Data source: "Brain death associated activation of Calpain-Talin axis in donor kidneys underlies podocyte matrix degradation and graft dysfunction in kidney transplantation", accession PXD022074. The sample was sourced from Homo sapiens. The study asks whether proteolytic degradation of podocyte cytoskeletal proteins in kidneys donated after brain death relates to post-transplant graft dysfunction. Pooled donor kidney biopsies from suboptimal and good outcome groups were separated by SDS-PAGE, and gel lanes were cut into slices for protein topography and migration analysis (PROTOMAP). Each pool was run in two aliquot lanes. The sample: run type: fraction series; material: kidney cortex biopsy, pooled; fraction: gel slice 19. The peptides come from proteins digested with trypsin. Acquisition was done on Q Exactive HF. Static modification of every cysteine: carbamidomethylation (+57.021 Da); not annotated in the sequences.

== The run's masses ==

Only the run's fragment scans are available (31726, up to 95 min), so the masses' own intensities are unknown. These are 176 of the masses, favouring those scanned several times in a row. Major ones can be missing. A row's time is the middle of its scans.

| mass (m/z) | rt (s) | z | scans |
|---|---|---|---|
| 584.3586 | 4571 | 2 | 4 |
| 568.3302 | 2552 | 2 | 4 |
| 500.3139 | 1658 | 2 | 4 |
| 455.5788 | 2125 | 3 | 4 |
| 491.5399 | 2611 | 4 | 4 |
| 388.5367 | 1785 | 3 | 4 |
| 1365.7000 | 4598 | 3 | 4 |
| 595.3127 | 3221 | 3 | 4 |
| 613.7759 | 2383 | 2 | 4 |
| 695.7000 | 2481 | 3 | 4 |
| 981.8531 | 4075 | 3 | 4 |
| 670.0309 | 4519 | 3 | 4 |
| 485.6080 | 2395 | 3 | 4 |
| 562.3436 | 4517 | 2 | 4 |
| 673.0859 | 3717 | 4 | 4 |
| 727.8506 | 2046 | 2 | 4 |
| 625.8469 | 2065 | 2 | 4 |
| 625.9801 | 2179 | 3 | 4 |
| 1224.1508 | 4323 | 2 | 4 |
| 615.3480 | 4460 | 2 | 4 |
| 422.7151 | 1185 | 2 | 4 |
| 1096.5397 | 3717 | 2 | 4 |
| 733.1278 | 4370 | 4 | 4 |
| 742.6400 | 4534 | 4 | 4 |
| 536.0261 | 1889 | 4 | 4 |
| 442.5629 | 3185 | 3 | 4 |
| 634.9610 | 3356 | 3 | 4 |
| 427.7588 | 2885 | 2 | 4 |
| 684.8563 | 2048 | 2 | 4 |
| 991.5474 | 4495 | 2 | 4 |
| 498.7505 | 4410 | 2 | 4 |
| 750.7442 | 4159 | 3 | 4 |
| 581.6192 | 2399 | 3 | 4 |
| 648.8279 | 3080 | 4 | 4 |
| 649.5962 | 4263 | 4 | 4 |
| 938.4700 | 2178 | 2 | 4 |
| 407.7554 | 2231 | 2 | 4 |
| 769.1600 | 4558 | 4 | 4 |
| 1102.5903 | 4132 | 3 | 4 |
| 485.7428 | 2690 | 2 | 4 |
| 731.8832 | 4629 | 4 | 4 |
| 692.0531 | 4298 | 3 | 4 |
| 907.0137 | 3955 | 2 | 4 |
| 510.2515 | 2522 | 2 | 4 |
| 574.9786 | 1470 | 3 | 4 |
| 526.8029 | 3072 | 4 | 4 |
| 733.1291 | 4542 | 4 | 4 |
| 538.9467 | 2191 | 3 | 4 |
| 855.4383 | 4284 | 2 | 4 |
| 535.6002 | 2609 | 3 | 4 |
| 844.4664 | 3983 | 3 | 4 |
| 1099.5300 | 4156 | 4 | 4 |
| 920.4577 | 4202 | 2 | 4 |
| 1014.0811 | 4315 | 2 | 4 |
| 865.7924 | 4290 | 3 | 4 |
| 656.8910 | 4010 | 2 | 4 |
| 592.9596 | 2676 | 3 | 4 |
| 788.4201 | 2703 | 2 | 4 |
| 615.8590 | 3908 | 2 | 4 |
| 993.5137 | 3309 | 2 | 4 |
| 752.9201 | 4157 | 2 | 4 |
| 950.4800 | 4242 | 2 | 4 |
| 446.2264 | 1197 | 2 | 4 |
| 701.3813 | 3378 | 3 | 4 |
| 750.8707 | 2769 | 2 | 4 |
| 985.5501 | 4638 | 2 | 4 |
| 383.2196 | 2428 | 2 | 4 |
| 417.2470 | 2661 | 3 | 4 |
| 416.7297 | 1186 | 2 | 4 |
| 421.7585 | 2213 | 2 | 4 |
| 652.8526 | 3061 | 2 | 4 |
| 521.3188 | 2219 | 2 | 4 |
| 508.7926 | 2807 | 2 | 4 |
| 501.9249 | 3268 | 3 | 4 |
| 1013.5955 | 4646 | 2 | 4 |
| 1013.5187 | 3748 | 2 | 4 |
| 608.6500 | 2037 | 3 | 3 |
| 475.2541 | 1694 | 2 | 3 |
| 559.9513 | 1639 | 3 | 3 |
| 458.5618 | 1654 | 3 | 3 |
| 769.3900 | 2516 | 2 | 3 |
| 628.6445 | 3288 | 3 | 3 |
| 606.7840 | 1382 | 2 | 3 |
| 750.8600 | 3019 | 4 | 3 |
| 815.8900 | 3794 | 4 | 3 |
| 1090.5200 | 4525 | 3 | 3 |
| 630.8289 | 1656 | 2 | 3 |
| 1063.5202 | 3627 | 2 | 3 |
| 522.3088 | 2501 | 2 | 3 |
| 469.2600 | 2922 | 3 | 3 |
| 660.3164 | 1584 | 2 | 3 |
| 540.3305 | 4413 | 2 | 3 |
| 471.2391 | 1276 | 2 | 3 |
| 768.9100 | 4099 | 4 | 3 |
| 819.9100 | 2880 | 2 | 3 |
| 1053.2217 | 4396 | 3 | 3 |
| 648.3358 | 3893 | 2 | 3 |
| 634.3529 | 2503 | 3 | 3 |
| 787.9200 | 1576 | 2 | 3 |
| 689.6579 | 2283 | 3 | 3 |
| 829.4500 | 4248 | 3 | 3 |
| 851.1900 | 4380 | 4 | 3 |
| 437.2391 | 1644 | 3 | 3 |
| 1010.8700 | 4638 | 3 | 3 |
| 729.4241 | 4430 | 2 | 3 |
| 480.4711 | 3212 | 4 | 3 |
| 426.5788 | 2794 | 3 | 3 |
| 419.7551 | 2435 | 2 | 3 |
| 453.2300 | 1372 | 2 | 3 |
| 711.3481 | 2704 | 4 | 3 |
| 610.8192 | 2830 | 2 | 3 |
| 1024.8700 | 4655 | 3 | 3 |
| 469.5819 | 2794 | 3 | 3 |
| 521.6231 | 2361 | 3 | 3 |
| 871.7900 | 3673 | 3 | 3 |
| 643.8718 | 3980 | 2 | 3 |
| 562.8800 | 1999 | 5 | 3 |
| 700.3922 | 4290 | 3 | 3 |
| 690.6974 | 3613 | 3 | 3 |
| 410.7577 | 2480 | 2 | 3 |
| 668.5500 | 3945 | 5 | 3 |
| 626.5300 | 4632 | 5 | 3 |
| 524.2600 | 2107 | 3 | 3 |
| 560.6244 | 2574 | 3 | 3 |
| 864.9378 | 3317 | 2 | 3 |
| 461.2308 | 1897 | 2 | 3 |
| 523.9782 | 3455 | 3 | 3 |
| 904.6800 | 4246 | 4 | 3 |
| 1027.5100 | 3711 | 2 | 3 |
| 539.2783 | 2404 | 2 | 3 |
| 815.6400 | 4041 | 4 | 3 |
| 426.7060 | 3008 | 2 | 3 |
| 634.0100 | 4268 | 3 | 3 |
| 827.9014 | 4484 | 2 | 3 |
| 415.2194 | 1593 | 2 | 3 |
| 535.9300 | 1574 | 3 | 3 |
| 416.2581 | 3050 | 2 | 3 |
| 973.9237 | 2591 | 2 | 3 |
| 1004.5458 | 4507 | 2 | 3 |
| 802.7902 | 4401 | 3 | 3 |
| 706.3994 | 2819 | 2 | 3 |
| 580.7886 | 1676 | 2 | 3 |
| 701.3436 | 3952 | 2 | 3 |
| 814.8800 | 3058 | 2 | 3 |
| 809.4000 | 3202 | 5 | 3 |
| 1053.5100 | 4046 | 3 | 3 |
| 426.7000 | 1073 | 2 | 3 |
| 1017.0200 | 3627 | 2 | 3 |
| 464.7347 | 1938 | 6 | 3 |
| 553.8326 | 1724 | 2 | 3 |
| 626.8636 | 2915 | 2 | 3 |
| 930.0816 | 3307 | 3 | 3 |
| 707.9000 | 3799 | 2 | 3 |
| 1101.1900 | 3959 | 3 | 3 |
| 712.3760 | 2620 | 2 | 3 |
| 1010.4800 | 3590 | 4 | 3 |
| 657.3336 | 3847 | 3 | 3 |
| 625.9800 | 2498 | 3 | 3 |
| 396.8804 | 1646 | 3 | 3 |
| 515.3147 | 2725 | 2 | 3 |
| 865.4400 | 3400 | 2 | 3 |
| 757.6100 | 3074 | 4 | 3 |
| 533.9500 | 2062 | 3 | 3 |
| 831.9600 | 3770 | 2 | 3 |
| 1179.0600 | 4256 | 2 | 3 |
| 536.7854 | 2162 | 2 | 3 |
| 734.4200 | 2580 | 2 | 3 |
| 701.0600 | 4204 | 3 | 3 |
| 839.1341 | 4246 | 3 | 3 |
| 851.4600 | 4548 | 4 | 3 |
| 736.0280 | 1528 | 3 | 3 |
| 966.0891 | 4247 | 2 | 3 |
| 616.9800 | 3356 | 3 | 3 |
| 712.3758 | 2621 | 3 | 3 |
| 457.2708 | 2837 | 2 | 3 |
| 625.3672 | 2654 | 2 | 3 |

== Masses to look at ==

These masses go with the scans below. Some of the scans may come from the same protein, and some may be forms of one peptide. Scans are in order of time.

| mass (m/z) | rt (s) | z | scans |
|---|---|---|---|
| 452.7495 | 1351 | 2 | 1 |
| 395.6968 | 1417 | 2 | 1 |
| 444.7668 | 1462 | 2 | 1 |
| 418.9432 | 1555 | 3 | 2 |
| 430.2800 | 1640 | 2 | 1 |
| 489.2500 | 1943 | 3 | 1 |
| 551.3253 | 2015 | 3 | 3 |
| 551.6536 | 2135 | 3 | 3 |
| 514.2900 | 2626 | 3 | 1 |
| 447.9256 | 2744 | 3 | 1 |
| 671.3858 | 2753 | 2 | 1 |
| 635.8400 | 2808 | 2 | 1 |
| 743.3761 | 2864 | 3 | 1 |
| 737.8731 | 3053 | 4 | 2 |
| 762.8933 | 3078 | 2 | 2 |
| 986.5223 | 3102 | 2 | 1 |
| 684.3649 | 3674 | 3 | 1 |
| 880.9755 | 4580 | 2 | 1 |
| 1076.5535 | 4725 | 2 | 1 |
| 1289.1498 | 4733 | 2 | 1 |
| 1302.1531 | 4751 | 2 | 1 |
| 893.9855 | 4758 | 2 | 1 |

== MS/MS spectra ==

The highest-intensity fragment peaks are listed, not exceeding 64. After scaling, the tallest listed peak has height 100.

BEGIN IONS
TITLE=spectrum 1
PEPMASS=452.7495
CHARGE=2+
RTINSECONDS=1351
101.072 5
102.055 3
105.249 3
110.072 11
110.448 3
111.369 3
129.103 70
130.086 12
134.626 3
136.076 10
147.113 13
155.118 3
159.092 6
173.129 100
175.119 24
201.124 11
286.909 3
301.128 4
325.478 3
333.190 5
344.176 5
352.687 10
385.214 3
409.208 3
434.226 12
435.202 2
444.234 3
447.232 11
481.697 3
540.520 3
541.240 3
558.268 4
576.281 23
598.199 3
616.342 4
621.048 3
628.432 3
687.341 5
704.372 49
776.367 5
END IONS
Rank 1: TVKENWK (99%)
From: Transcription factor A, mitochondrial (TFAM, Q00059)
Labelled peaks: {"147.113": "y1", "333.190": "y2", "447.232": "y3", "576.281": "y4", "704.372": "y5", "352.687": "y5++", "201.124": "b2", "129.103": "y1-H2O", "130.086": "y1-NH3", "558.268": "y4-H2O", "687.341": "y5-NH3", "344.176": "y5-NH3++", "173.129": "a2", "444.234": "parent-NH3++", "301.128": "int NW", "102.055": "imm. E", "159.092": "imm. W"}

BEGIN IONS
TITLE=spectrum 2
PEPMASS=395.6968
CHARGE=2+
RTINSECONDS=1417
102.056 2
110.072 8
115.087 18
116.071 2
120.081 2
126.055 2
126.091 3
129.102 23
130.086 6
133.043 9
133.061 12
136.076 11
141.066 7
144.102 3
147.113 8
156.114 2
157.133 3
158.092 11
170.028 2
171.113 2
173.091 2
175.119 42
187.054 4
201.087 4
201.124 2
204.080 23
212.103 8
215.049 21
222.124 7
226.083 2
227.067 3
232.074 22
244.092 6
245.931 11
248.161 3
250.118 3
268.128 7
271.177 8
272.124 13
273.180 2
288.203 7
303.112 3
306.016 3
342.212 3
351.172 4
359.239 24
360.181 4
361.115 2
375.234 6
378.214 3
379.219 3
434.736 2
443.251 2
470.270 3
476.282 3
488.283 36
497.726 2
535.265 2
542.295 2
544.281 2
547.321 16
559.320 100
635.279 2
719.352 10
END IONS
Rank 1: ACAEALR (99%)
From: Protein ZNRD2 (ZNRD2, O60232)
Labelled peaks: {"175.119": "y1", "288.203": "y2", "359.239": "y3", "488.283": "y4", "559.320": "y5", "719.352": "y6", "360.181": "y6++", "232.074": "b2", "303.112": "b3", "158.092": "y1-NH3", "271.177": "y2-NH3", "342.212": "y3-NH3", "470.270": "y4-H2O", "542.295": "y5-NH3", "351.172": "y6-H2O++", "204.080": "a2", "173.091": "int AE-CO", "201.087": "int AE", "272.124": "int AEA", "361.115": "int CAE", "102.056": "imm. E", "133.043": "imm. C(cam)"}

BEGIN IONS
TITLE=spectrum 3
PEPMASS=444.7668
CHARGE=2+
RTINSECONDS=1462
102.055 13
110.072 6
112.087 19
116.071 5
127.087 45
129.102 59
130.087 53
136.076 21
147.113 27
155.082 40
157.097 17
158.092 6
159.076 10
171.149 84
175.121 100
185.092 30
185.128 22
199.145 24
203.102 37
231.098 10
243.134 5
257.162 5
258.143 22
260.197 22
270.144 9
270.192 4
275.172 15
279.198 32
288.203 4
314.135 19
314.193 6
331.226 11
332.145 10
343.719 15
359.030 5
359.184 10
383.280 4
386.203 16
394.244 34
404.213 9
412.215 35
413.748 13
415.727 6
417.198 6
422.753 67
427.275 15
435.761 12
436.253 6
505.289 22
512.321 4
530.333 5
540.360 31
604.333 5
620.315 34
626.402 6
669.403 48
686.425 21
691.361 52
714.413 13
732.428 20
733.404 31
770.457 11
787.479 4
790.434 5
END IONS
Rank 1: TTELIRR (99%)
From: Transcription factor A, mitochondrial (TFAM, Q00059)
Labelled peaks: {"175.121": "y1", "279.198": "y4++", "686.425": "y5", "343.719": "y5++", "787.479": "y6", "394.244": "y6++", "203.102": "b2", "332.145": "b3", "714.413": "b6", "158.092": "y1-NH3", "314.193": "y2-NH3", "427.275": "y3-NH3", "540.360": "y4-NH3", "669.403": "y5-NH3", "770.457": "y6-NH3", "185.092": "b2-H2O", "314.135": "b3-H2O", "435.761": "parent-H2O++", "436.253": "parent-NH3++", "512.321": "int ELIR", "102.055": "imm. E", "112.087": "imm. R-NH3"}

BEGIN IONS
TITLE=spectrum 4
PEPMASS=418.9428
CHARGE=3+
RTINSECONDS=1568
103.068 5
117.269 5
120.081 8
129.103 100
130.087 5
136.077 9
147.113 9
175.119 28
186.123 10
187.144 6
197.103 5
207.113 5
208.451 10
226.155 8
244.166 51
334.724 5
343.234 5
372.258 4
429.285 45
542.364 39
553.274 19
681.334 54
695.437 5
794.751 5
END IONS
Rank 1: KKELTLLGKPK (99%)
From: Transcription factor A, mitochondrial (TFAM, Q00059)
Labelled peaks: {"147.113": "y1", "244.166": "y2", "372.258": "y3", "429.285": "y4", "542.364": "y5", "129.103": "b2++", "130.087": "y1-NH3", "226.155": "y2-H2O", "695.437": "b6-H2O", "186.123": "int GK"}

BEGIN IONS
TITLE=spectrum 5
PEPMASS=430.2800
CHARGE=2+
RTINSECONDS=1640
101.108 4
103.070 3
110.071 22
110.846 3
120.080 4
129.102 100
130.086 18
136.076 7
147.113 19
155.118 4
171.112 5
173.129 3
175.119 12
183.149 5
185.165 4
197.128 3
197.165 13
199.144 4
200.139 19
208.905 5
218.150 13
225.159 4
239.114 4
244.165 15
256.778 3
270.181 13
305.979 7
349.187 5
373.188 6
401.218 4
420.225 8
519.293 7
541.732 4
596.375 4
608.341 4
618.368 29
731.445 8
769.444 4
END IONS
Rank 1: KIVVAMAK (99%)
From: Enoyl-CoA hydratase, mitochondrial (ECHS1, P30084)
Labelled peaks: {"147.113": "y1", "218.150": "y2", "349.187": "y3", "420.225": "y4", "519.293": "y5", "618.368": "y6", "731.445": "y7", "129.102": "y1-H2O", "130.086": "y1-NH3", "200.139": "y2-H2O", "225.159": "b2-NH3", "101.108": "a1", "270.181": "int VVA", "373.188": "int VAMA", "401.218": "int VVAM"}

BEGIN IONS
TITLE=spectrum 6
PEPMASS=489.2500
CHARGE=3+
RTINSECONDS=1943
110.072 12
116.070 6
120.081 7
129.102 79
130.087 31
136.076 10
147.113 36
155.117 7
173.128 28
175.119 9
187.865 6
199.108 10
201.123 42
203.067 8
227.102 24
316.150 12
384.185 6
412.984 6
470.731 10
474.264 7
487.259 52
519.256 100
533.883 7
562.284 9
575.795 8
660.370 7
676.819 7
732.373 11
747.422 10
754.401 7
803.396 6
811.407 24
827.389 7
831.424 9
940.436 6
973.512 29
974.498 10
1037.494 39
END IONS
Rank 1: LSDIPEGKNM(ox)AFK (99%)
From: Cytochrome b-c1 complex subunit Rieske, mitochondrial (UQCRFS1, P47985) (or a close relative)
Labelled peaks: {"147.113": "y1", "754.401": "y6", "811.407": "y7", "470.731": "y8++", "1037.494": "y9", "519.256": "y9++", "575.795": "y10++", "676.819": "y12++", "201.123": "b2", "316.150": "b3", "129.102": "y1-H2O", "130.087": "y1-NH3", "973.512": "y9-CH4SO", "487.259": "y9-CH4SO++", "173.128": "a2", "199.108": "int PE-CO", "203.067": "int SD", "227.102": "int PE", "120.081": "imm. F"}

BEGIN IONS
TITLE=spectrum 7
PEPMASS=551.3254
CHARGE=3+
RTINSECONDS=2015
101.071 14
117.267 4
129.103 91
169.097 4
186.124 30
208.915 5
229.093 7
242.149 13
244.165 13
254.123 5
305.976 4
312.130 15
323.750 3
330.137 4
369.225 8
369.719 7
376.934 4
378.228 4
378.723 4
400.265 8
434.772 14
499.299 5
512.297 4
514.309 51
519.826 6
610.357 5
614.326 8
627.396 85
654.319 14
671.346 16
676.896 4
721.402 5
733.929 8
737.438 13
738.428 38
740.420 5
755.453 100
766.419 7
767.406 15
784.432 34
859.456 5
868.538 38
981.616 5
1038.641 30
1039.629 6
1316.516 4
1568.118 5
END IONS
Rank 1: GKNNTVGLIQLNRPK (99%)
From: Enoyl-CoA hydratase, mitochondrial (ECHS1, P30084)
Labelled peaks: {"244.165": "y2", "400.265": "y3", "514.309": "y4", "627.396": "y5", "755.453": "y6", "378.228": "y6++", "868.538": "y7", "434.772": "y7++", "981.616": "y8", "1038.641": "y9", "519.826": "y9++", "676.896": "y12++", "733.929": "y13++", "186.124": "b2", "614.326": "b6", "671.346": "b7", "784.432": "b8", "129.103": "y1-H2O", "738.428": "y6-NH3", "369.719": "y6-NH3++", "169.097": "b2-NH3", "654.319": "b7-NH3", "766.419": "b8-H2O", "767.406": "b8-NH3", "229.093": "int NN", "242.149": "int IQ", "512.297": "int QLNR", "101.071": "imm. Q"}

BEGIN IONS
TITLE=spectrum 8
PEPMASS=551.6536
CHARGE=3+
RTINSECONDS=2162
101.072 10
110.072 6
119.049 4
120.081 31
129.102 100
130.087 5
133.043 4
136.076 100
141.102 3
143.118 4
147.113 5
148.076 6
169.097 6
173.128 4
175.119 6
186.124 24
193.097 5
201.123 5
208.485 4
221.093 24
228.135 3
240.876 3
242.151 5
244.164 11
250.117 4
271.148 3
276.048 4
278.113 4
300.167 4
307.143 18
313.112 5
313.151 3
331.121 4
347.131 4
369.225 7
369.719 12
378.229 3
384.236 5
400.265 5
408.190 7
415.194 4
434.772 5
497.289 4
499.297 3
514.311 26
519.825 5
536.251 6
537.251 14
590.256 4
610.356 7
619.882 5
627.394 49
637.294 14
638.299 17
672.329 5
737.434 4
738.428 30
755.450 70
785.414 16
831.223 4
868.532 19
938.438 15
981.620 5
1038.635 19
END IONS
Relative to scan 7, this peptide measures about 0.98 Da heavier. Shared peaks include that scan's y5, y6, y6++, y7, y7++, y8, y9 and y9++. Moved by the same mass: scan 7's b7 to 672.329, b8 to 785.414.
Rank 1: GKNN(deam)TVGLIQLNRPK (95%)
From: Enoyl-CoA hydratase, mitochondrial (ECHS1, P30084)
Labelled peaks: {"147.113": "y1", "244.164": "y2", "400.265": "y3", "514.311": "y4", "627.394": "y5", "755.450": "y6", "378.229": "y6++", "868.532": "y7", "434.772": "y7++", "981.620": "y8", "1038.635": "y9", "519.825": "y9++", "619.882": "y11++", "186.124": "b2", "300.167": "b3", "415.194": "b4", "672.329": "b7", "785.414": "b8", "129.102": "y1-H2O", "130.087": "y1-NH3", "738.428": "y6-NH3", "369.719": "y6-NH3++", "169.097": "b2-NH3", "173.128": "int TV-CO", "201.123": "int TV", "228.135": "int LN", "242.151": "int IQ", "384.236": "int LNR", "101.072": "imm. Q"}

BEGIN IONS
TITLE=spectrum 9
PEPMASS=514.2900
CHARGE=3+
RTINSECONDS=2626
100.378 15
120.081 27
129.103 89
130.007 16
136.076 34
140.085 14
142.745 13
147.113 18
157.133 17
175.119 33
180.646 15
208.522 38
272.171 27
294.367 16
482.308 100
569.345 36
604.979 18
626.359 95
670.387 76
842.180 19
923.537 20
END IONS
Rank 1: LRSPTAPFTSPLPR with an M+1 precursor (90%)
From: Peroxisomal membrane protein 11C (PEX11G, Q96HA9)
Labelled peaks: {"175.119": "y1", "272.171": "y2", "482.308": "y4", "569.345": "y5", "670.387": "y6", "626.359": "b6", "120.081": "imm. F"}

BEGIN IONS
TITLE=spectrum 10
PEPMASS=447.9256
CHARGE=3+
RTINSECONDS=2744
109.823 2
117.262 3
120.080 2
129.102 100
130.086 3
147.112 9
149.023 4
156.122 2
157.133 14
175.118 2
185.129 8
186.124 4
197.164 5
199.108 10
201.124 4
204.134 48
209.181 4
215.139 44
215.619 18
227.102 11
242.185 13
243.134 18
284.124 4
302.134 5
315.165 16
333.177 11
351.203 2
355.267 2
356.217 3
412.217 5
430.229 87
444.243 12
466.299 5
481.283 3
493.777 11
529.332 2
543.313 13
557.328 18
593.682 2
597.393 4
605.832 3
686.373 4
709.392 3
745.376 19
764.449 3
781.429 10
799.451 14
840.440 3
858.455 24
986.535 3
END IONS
Rank 1: IEIKLSDIPEGK (99%)
From: Cytochrome b-c1 complex subunit Rieske, mitochondrial (UQCRFS1, P47985) (or a close relative)
Labelled peaks: {"147.112": "y1", "204.134": "y2", "333.177": "y3", "430.229": "y4", "215.619": "y4++", "543.313": "y5", "745.376": "y7", "858.455": "y8", "493.777": "y9++", "243.134": "b2", "356.217": "b3", "597.393": "b5", "799.451": "b7", "129.102": "y1-H2O", "130.086": "y1-NH3", "186.124": "y2-H2O", "315.165": "y3-H2O", "412.217": "y4-H2O", "840.440": "y8-H2O", "605.832": "y11-H2O++", "466.299": "b4-H2O", "215.139": "a2", "199.108": "int PE-CO", "201.124": "int LS", "227.102": "int PE", "242.185": "int IK", "284.124": "int PEG", "355.267": "int IKL", "444.243": "int KLSD"}

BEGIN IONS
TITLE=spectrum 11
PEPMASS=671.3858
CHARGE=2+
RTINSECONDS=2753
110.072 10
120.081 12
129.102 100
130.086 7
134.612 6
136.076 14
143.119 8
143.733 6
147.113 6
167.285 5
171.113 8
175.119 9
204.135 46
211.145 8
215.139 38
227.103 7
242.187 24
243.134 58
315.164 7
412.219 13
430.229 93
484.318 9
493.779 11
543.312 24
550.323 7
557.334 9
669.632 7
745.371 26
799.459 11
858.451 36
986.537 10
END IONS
The same neutral mass as scan 10, in a different charge state and at about the same time. Recurring here: that scan's b7, y1, y2, y4, y5, y7, y8 and y9++.
Rank 1: IEIKLSDIPEGK (99%)
From: Cytochrome b-c1 complex subunit Rieske, mitochondrial (UQCRFS1, P47985) (or a close relative)
Labelled peaks: {"147.113": "y1", "204.135": "y2", "430.229": "y4", "543.312": "y5", "745.371": "y7", "858.451": "y8", "986.537": "y9", "493.779": "y9++", "550.323": "y10++", "243.134": "b2", "484.318": "b4", "799.459": "b7", "129.102": "y1-H2O", "130.086": "y1-NH3", "315.164": "y3-H2O", "412.219": "y4-H2O", "215.139": "a2", "211.145": "int IP", "227.103": "int PE", "242.187": "int IK"}

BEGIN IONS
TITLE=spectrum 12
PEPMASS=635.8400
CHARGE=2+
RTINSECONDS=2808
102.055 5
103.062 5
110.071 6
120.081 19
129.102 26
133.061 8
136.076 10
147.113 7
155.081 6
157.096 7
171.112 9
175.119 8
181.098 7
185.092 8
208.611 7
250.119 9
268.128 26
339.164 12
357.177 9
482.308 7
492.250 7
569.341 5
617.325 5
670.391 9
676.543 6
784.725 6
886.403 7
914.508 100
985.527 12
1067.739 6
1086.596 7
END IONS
Rank 1: SPTAPFTSPLPR (90%)
From: Peroxisomal membrane protein 11C (PEX11G, Q96HA9)
Labelled peaks: {"175.119": "y1", "482.308": "y4", "569.341": "y5", "670.391": "y6", "914.508": "y8", "1086.596": "y10", "185.092": "b2", "357.177": "b4", "268.128": "b3-H2O", "339.164": "b4-H2O", "157.096": "a2", "120.081": "imm. F"}

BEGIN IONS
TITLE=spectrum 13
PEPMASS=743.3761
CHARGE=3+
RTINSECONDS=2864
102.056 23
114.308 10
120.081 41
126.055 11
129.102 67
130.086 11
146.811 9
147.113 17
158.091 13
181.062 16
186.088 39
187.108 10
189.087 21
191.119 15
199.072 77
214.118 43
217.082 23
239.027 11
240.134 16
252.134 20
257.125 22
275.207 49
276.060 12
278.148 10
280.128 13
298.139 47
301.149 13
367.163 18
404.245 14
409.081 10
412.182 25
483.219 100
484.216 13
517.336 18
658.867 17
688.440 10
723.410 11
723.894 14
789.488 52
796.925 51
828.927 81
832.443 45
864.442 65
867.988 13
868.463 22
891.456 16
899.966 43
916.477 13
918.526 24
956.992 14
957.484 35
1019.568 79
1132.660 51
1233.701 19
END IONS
Rank 1: ESVNAAFEM(ox)TLTEGSKLEKK (99%)
From: Enoyl-CoA hydratase, mitochondrial (ECHS1, P30084)
Labelled peaks: {"147.113": "y1", "275.207": "y2", "404.245": "y3", "517.336": "y4", "789.488": "y7", "918.526": "y8", "1019.568": "y9", "1132.660": "y10", "1233.701": "y11", "828.927": "y14++", "864.442": "y15++", "899.966": "y16++", "956.992": "y17++", "217.082": "b2", "129.102": "y1-H2O", "130.086": "y1-NH3", "796.925": "y14-CH4SO++", "832.443": "y15-CH4SO++", "891.456": "y16-NH3++", "199.072": "b2-H2O", "298.139": "b3-H2O", "412.182": "b4-H2O", "483.219": "b5-H2O", "102.056": "a1", "189.087": "a2", "158.091": "int NA-CO", "186.088": "int NA", "187.108": "int SV", "214.118": "int VN", "257.125": "int NAA", "301.149": "int SVN", "120.081": "imm. F"}

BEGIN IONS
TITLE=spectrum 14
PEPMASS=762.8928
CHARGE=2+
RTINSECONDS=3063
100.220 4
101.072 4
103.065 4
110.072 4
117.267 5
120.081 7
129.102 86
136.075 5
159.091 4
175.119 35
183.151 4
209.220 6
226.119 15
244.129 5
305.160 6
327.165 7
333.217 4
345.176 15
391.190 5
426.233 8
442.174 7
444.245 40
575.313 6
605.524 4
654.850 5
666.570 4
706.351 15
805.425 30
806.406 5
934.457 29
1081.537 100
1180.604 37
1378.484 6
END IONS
Rank 1: TDKVFEVMLATDR (99%)
From: Protein-L-isoaspartate(D-aspartate) O-methyltransferase (PCMT1, P22061)
Labelled peaks: {"175.119": "y1", "391.190": "y3", "575.313": "y5", "706.351": "y6", "805.425": "y7", "934.457": "y8", "1081.537": "y9", "1180.604": "y10", "654.850": "y11++", "345.176": "b3", "444.245": "b4", "327.165": "b3-H2O", "426.233": "b4-H2O", "244.129": "int DK", "120.081": "imm. F"}

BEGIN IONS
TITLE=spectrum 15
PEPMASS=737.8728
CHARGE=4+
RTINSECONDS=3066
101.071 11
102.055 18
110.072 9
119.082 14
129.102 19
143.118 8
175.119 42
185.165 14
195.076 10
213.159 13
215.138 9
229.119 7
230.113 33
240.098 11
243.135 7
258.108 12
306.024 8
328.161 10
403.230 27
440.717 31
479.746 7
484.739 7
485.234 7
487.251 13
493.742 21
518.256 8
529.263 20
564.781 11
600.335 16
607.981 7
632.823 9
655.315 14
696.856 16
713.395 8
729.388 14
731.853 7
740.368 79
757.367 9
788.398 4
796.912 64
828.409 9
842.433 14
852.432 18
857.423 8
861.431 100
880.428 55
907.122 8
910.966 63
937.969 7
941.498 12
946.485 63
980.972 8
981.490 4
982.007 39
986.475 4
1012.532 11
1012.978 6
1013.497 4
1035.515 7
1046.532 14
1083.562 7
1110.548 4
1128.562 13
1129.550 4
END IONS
Rank 1: TQKEIEQEAAVELSQLRDPQHDLDR (99%)
From: Cytochrome b-c1 complex subunit Rieske, mitochondrial (UQCRFS1, P47985)
Labelled peaks: {"175.119": "y1", "403.230": "y3", "518.256": "y4", "655.315": "y5", "328.161": "y5++", "880.428": "y7", "440.717": "y7++", "632.823": "y10++", "696.856": "y11++", "740.368": "y12++", "796.912": "y13++", "861.431": "y14++", "910.966": "y15++", "946.485": "y16++", "982.007": "y17++", "1046.532": "y18++", "1110.548": "y19++", "907.122": "y23+++", "230.113": "b2", "487.251": "b4", "600.335": "b5", "986.475": "b8", "493.742": "b8++", "529.263": "b9++", "1128.562": "b10", "564.781": "b10++", "1083.562": "b19++", "731.853": "y12-NH3++", "788.398": "y13-NH3++", "852.432": "y14-H2O++", "937.969": "y16-NH3++", "484.739": "b8-H2O++", "485.234": "b8-NH3++", "215.138": "int EI-CO", "229.119": "int VE", "240.098": "int EQ-H2O", "243.135": "int EI", "258.108": "int EQ", "101.071": "imm. Q", "102.055": "imm. E", "110.072": "imm. H"}

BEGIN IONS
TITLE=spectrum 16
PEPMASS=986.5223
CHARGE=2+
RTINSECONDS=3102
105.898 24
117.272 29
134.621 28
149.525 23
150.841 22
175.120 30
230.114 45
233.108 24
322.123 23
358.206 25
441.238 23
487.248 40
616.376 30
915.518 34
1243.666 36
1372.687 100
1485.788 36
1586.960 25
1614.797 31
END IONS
Relative to scan 15, the neutral mass is about 976.43 Da lighter. Recurring here: scan 15's b2, b4 and y1.
Rank 1: TQKEIEQEAAVELSQLR (99%)
From: Cytochrome b-c1 complex subunit Rieske, mitochondrial (UQCRFS1, P47985)
Labelled peaks: {"175.120": "y1", "616.376": "y5", "915.518": "y8", "1243.666": "y11", "1372.687": "y12", "1485.788": "y13", "230.114": "b2", "358.206": "b3", "487.248": "b4"}

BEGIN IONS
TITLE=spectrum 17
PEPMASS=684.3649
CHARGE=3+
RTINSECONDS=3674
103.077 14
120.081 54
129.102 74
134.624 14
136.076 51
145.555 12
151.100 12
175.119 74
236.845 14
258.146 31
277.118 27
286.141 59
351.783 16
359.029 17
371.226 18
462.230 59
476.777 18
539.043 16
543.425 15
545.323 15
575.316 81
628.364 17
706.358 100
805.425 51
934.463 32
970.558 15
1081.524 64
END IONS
Relative to scan 14, the neutral mass is about 526.30 Da heavier. Shared peaks include scan 14's y1, y5, y6, y7, y8 and y9. Shifted by that mass: scan 14's b4 to 970.558 (b9 here).
Rank 1: N(deam)GIIKTDKVFEVMLATDR (95%)
From: Protein-L-isoaspartate(D-aspartate) O-methyltransferase (PCMT1, P22061)
Labelled peaks: {"175.119": "y1", "462.230": "y4", "575.316": "y5", "706.358": "y6", "805.425": "y7", "934.463": "y8", "1081.524": "y9", "286.141": "b3", "628.364": "b6", "970.558": "b9", "476.777": "b9-H2O++", "258.146": "a3", "277.118": "int FE", "120.081": "imm. F"}

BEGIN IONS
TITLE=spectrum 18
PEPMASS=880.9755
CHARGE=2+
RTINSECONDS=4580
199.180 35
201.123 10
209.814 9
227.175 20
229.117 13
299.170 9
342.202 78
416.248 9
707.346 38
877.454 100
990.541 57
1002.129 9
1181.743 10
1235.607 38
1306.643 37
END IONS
Rank 1: ILDIANMLGLSNTVMR (90%)
From: Golgi SNAP receptor complex member 2 (GOSR2, O14653)
Labelled peaks: {"707.346": "y6", "877.454": "y8", "990.541": "y9", "1235.607": "y11", "1306.643": "y12", "227.175": "b2", "342.202": "b3", "199.180": "a2", "201.123": "int LS", "229.117": "int LD", "299.170": "int IAN"}

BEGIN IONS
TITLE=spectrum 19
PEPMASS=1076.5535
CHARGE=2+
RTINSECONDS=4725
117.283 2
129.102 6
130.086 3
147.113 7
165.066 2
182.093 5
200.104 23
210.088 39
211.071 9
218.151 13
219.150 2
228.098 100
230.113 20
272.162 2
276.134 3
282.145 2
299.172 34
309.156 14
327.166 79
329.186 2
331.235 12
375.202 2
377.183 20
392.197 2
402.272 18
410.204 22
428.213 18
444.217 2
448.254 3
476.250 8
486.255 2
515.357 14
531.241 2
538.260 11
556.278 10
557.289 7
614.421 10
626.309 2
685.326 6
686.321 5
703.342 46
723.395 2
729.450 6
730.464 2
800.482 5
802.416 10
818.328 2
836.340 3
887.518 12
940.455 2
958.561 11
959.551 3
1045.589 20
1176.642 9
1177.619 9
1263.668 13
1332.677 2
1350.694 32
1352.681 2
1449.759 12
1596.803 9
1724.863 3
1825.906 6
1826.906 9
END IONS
Rank 1: (ac)-NAVTQFVSSMSASADVLALAK (85%)
From: Cytochrome b-c1 complex subunit Rieske, mitochondrial (UQCRFS1, P47985) (or a close relative)
Labelled peaks: {"147.113": "y1", "218.151": "y2", "331.235": "y3", "402.272": "y4", "515.357": "y5", "614.421": "y6", "729.450": "y7", "800.482": "y8", "887.518": "y9", "958.561": "y10", "1045.589": "y11", "1176.642": "y12", "1263.668": "y13", "1350.694": "y14", "1449.759": "y15", "1724.863": "y17", "228.098": "b2", "327.166": "b3", "428.213": "b4", "556.278": "b5", "703.342": "b6", "802.416": "b7", "129.102": "y1-H2O", "130.086": "y1-NH3", "1332.677": "y14-H2O", "210.088": "b2-H2O", "211.071": "b2-NH3", "309.156": "b3-H2O", "410.204": "b4-H2O", "538.260": "b5-H2O", "685.326": "b6-H2O", "686.321": "b6-NH3", "200.104": "a2", "299.172": "a3", "230.113": "int TQ", "272.162": "int AVT", "276.134": "int QF", "375.202": "int QFV", "377.183": "int TQF", "476.250": "int VTQF"}

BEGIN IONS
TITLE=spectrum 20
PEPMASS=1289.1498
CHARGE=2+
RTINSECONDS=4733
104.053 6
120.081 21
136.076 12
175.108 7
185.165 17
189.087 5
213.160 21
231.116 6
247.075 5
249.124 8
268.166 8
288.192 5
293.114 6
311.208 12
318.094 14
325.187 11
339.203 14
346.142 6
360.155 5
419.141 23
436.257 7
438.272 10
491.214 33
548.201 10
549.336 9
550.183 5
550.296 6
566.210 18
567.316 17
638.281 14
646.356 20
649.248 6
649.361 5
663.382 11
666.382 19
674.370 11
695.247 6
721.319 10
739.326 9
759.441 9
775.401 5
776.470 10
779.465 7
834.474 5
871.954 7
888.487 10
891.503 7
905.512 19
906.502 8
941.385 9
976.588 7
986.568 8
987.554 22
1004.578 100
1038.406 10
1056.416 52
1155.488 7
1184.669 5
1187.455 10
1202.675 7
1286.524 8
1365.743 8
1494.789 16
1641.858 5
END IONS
Rank 1: LGPAPLNLEVPTYEFTSDDMVIVG (99%)
From: Cytochrome b-c1 complex subunit Rieske, mitochondrial (UQCRFS1, P47985)
Labelled peaks: {"175.108": "y2", "288.192": "y3", "268.166": "b3", "339.203": "b4", "436.257": "b5", "549.336": "b6", "663.382": "b7", "776.470": "b8", "905.512": "b9", "1004.578": "b10", "1202.675": "b12", "1365.743": "b13", "1494.789": "b14", "1641.858": "b15", "646.356": "b7-NH3", "759.441": "b8-NH3", "888.487": "b9-NH3", "986.568": "b10-H2O", "987.554": "b10-NH3", "1184.669": "b12-H2O", "311.208": "a4", "976.588": "a10", "185.165": "int VI-CO", "189.087": "int TS", "213.160": "int VI", "231.116": "int MV", "247.075": "int DM", "249.124": "int FT", "293.114": "int YE", "318.094": "int SDD", "325.187": "int PLN", "346.142": "int DMV", "419.141": "int TSDD", "438.272": "int PLNL", "491.214": "int PTYE", "567.316": "int PLNLE", "638.281": "int PTYEF", "666.382": "int PLNLEV", "739.326": "int PTYEFT", "104.053": "imm. M", "120.081": "imm. F", "136.076": "imm. Y"}

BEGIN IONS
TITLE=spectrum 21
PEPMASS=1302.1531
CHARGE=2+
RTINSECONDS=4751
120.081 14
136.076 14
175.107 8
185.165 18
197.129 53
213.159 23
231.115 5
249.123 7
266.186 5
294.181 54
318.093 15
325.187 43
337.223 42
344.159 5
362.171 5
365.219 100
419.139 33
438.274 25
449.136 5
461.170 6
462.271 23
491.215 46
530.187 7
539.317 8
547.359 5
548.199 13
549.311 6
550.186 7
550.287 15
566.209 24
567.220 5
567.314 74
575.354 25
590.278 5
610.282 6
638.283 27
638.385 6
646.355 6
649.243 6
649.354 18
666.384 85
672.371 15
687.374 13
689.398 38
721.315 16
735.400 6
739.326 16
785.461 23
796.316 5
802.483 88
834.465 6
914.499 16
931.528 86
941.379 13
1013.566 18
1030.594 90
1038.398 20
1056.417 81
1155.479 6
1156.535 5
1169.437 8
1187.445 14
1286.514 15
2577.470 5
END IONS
Rank 1: (+26)-LGPAPLNLEVPTYEFTSDDMVIVG (40%)
From: Cytochrome b-c1 complex subunit Rieske, mitochondrial (UQCRFS1, P47985), if the peptide is right
Labelled peaks: {"175.107": "y2", "197.129": "b2", "294.181": "b3", "365.219": "b4", "462.271": "b5", "575.354": "b6", "689.398": "b7", "802.483": "b8", "931.528": "b9", "1030.594": "b10", "672.371": "b7-NH3", "785.461": "b8-NH3", "914.499": "b9-NH3", "1013.566": "b10-NH3", "266.186": "a3", "337.223": "a4", "547.359": "a6", "185.165": "int VI-CO", "213.159": "int VI", "231.115": "int MV", "249.123": "int FT", "318.093": "int SDD", "325.187": "int PLN", "344.159": "int PTY-H2O", "362.171": "int PTY", "419.139": "int TSDD", "438.274": "int PLNL", "449.136": "int SDDM", "461.170": "int DDMV", "491.215": "int PTYE", "567.314": "int PLNLE", "638.283": "int PTYEF", "666.384": "int PLNLEV", "739.326": "int PTYEFT", "120.081": "imm. F", "136.076": "imm. Y"}

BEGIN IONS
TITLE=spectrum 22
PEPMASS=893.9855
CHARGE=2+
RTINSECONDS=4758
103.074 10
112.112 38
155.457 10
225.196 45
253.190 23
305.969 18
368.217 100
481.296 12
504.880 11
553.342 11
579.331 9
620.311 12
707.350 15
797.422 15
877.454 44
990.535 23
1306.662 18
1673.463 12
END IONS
Rank 1: (+26)-ILDIANMLGLSNTVMR (40%)
From: Golgi SNAP receptor complex member 2 (GOSR2, O14653), if the peptide is right
Labelled peaks: {"620.311": "y5", "707.350": "y6", "877.454": "y8", "990.535": "y9", "1306.662": "y12", "253.190": "b2", "368.217": "b3", "481.296": "b4", "797.422": "b7", "112.112": "a1", "225.196": "a2"}

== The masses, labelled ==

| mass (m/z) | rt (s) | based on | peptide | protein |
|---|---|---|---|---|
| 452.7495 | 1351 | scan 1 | TVKENWK | TFAM |
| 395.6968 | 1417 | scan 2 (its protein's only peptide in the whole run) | ACAEALR | ZNRD2 (rests on one peptide) |
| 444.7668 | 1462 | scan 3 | TTELIRR | TFAM |
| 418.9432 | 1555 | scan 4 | KKELTLLGKPK | TFAM |
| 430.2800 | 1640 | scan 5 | KIVVAMAK | ECHS1 |
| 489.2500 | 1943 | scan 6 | LSDIPEGKNM(ox)AFK | UQCRFS1 (or a close relative) |
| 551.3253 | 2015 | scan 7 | GKNNTVGLIQLNRPK | ECHS1 |
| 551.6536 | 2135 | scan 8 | GKNN(deam)TVGLIQLNRPK | ECHS1 |
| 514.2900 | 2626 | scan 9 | LRSPTAPFTSPLPR with an M+1 precursor | PEX11G |
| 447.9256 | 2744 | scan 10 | IEIKLSDIPEGK | UQCRFS1 (or a close relative) |
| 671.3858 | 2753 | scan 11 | IEIKLSDIPEGK | UQCRFS1 (or a close relative) |
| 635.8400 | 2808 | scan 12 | SPTAPFTSPLPR | PEX11G |
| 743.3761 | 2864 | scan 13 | ESVNAAFEM(ox)TLTEGSKLEKK | ECHS1 |
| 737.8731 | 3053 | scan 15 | TQKEIEQEAAVELSQLRDPQHDLDR | UQCRFS1 |
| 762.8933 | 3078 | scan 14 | TDKVFEVMLATDR | PCMT1 |
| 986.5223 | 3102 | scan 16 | TQKEIEQEAAVELSQLR | UQCRFS1 |
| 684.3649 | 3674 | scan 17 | N(deam)GIIKTDKVFEVMLATDR | PCMT1 |
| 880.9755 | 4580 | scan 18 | ILDIANMLGLSNTVMR | GOSR2 |
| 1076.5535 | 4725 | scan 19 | (ac)-NAVTQFVSSMSASADVLALAK | UQCRFS1 (or a close relative) |
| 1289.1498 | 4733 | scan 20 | LGPAPLNLEVPTYEFTSDDMVIVG | UQCRFS1 |
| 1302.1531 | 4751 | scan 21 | (+26)-LGPAPLNLEVPTYEFTSDDMVIVG (only a guess) | UQCRFS1, if the peptide is right |
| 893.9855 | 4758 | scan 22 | (+26)-ILDIANMLGLSNTVMR (only a guess) | GOSR2, if the peptide is right |

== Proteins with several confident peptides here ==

- Scans 1, 3 and 4: 3 peptides of Transcription factor A, mitochondrial (TFAM, Q00059). These scans cover residues 77-83, 146-156 and 184-190 of its 246 residues.
- Scans 5, 7, 8 and 13: 3 peptides of Enoyl-CoA hydratase, mitochondrial (ECHS1, P30084). These scans cover residues 42-56 and 234-261 of its 290 residues.
- Scans 6, 10, 11, 15, 16, 19 and 20: 6 peptides of Cytochrome b-c1 complex subunit Rieske, mitochondrial (UQCRFS1, P47985). These scans cover residues 131-168, 180-204 and 251-274 of its 274 residues. 3 of the peptides could also come from a close relative. Scan 21 may belong here too.
- Scans 9 and 12: 2 peptides of Peroxisomal membrane protein 11C (PEX11G, Q96HA9). These scans cover residues 155-168 of its 241 residues.
- Scans 14 and 17: 2 peptides of Protein-L-isoaspartate(D-aspartate) O-methyltransferase (PCMT1, P22061). These scans cover residues 20-37 of its 227 residues.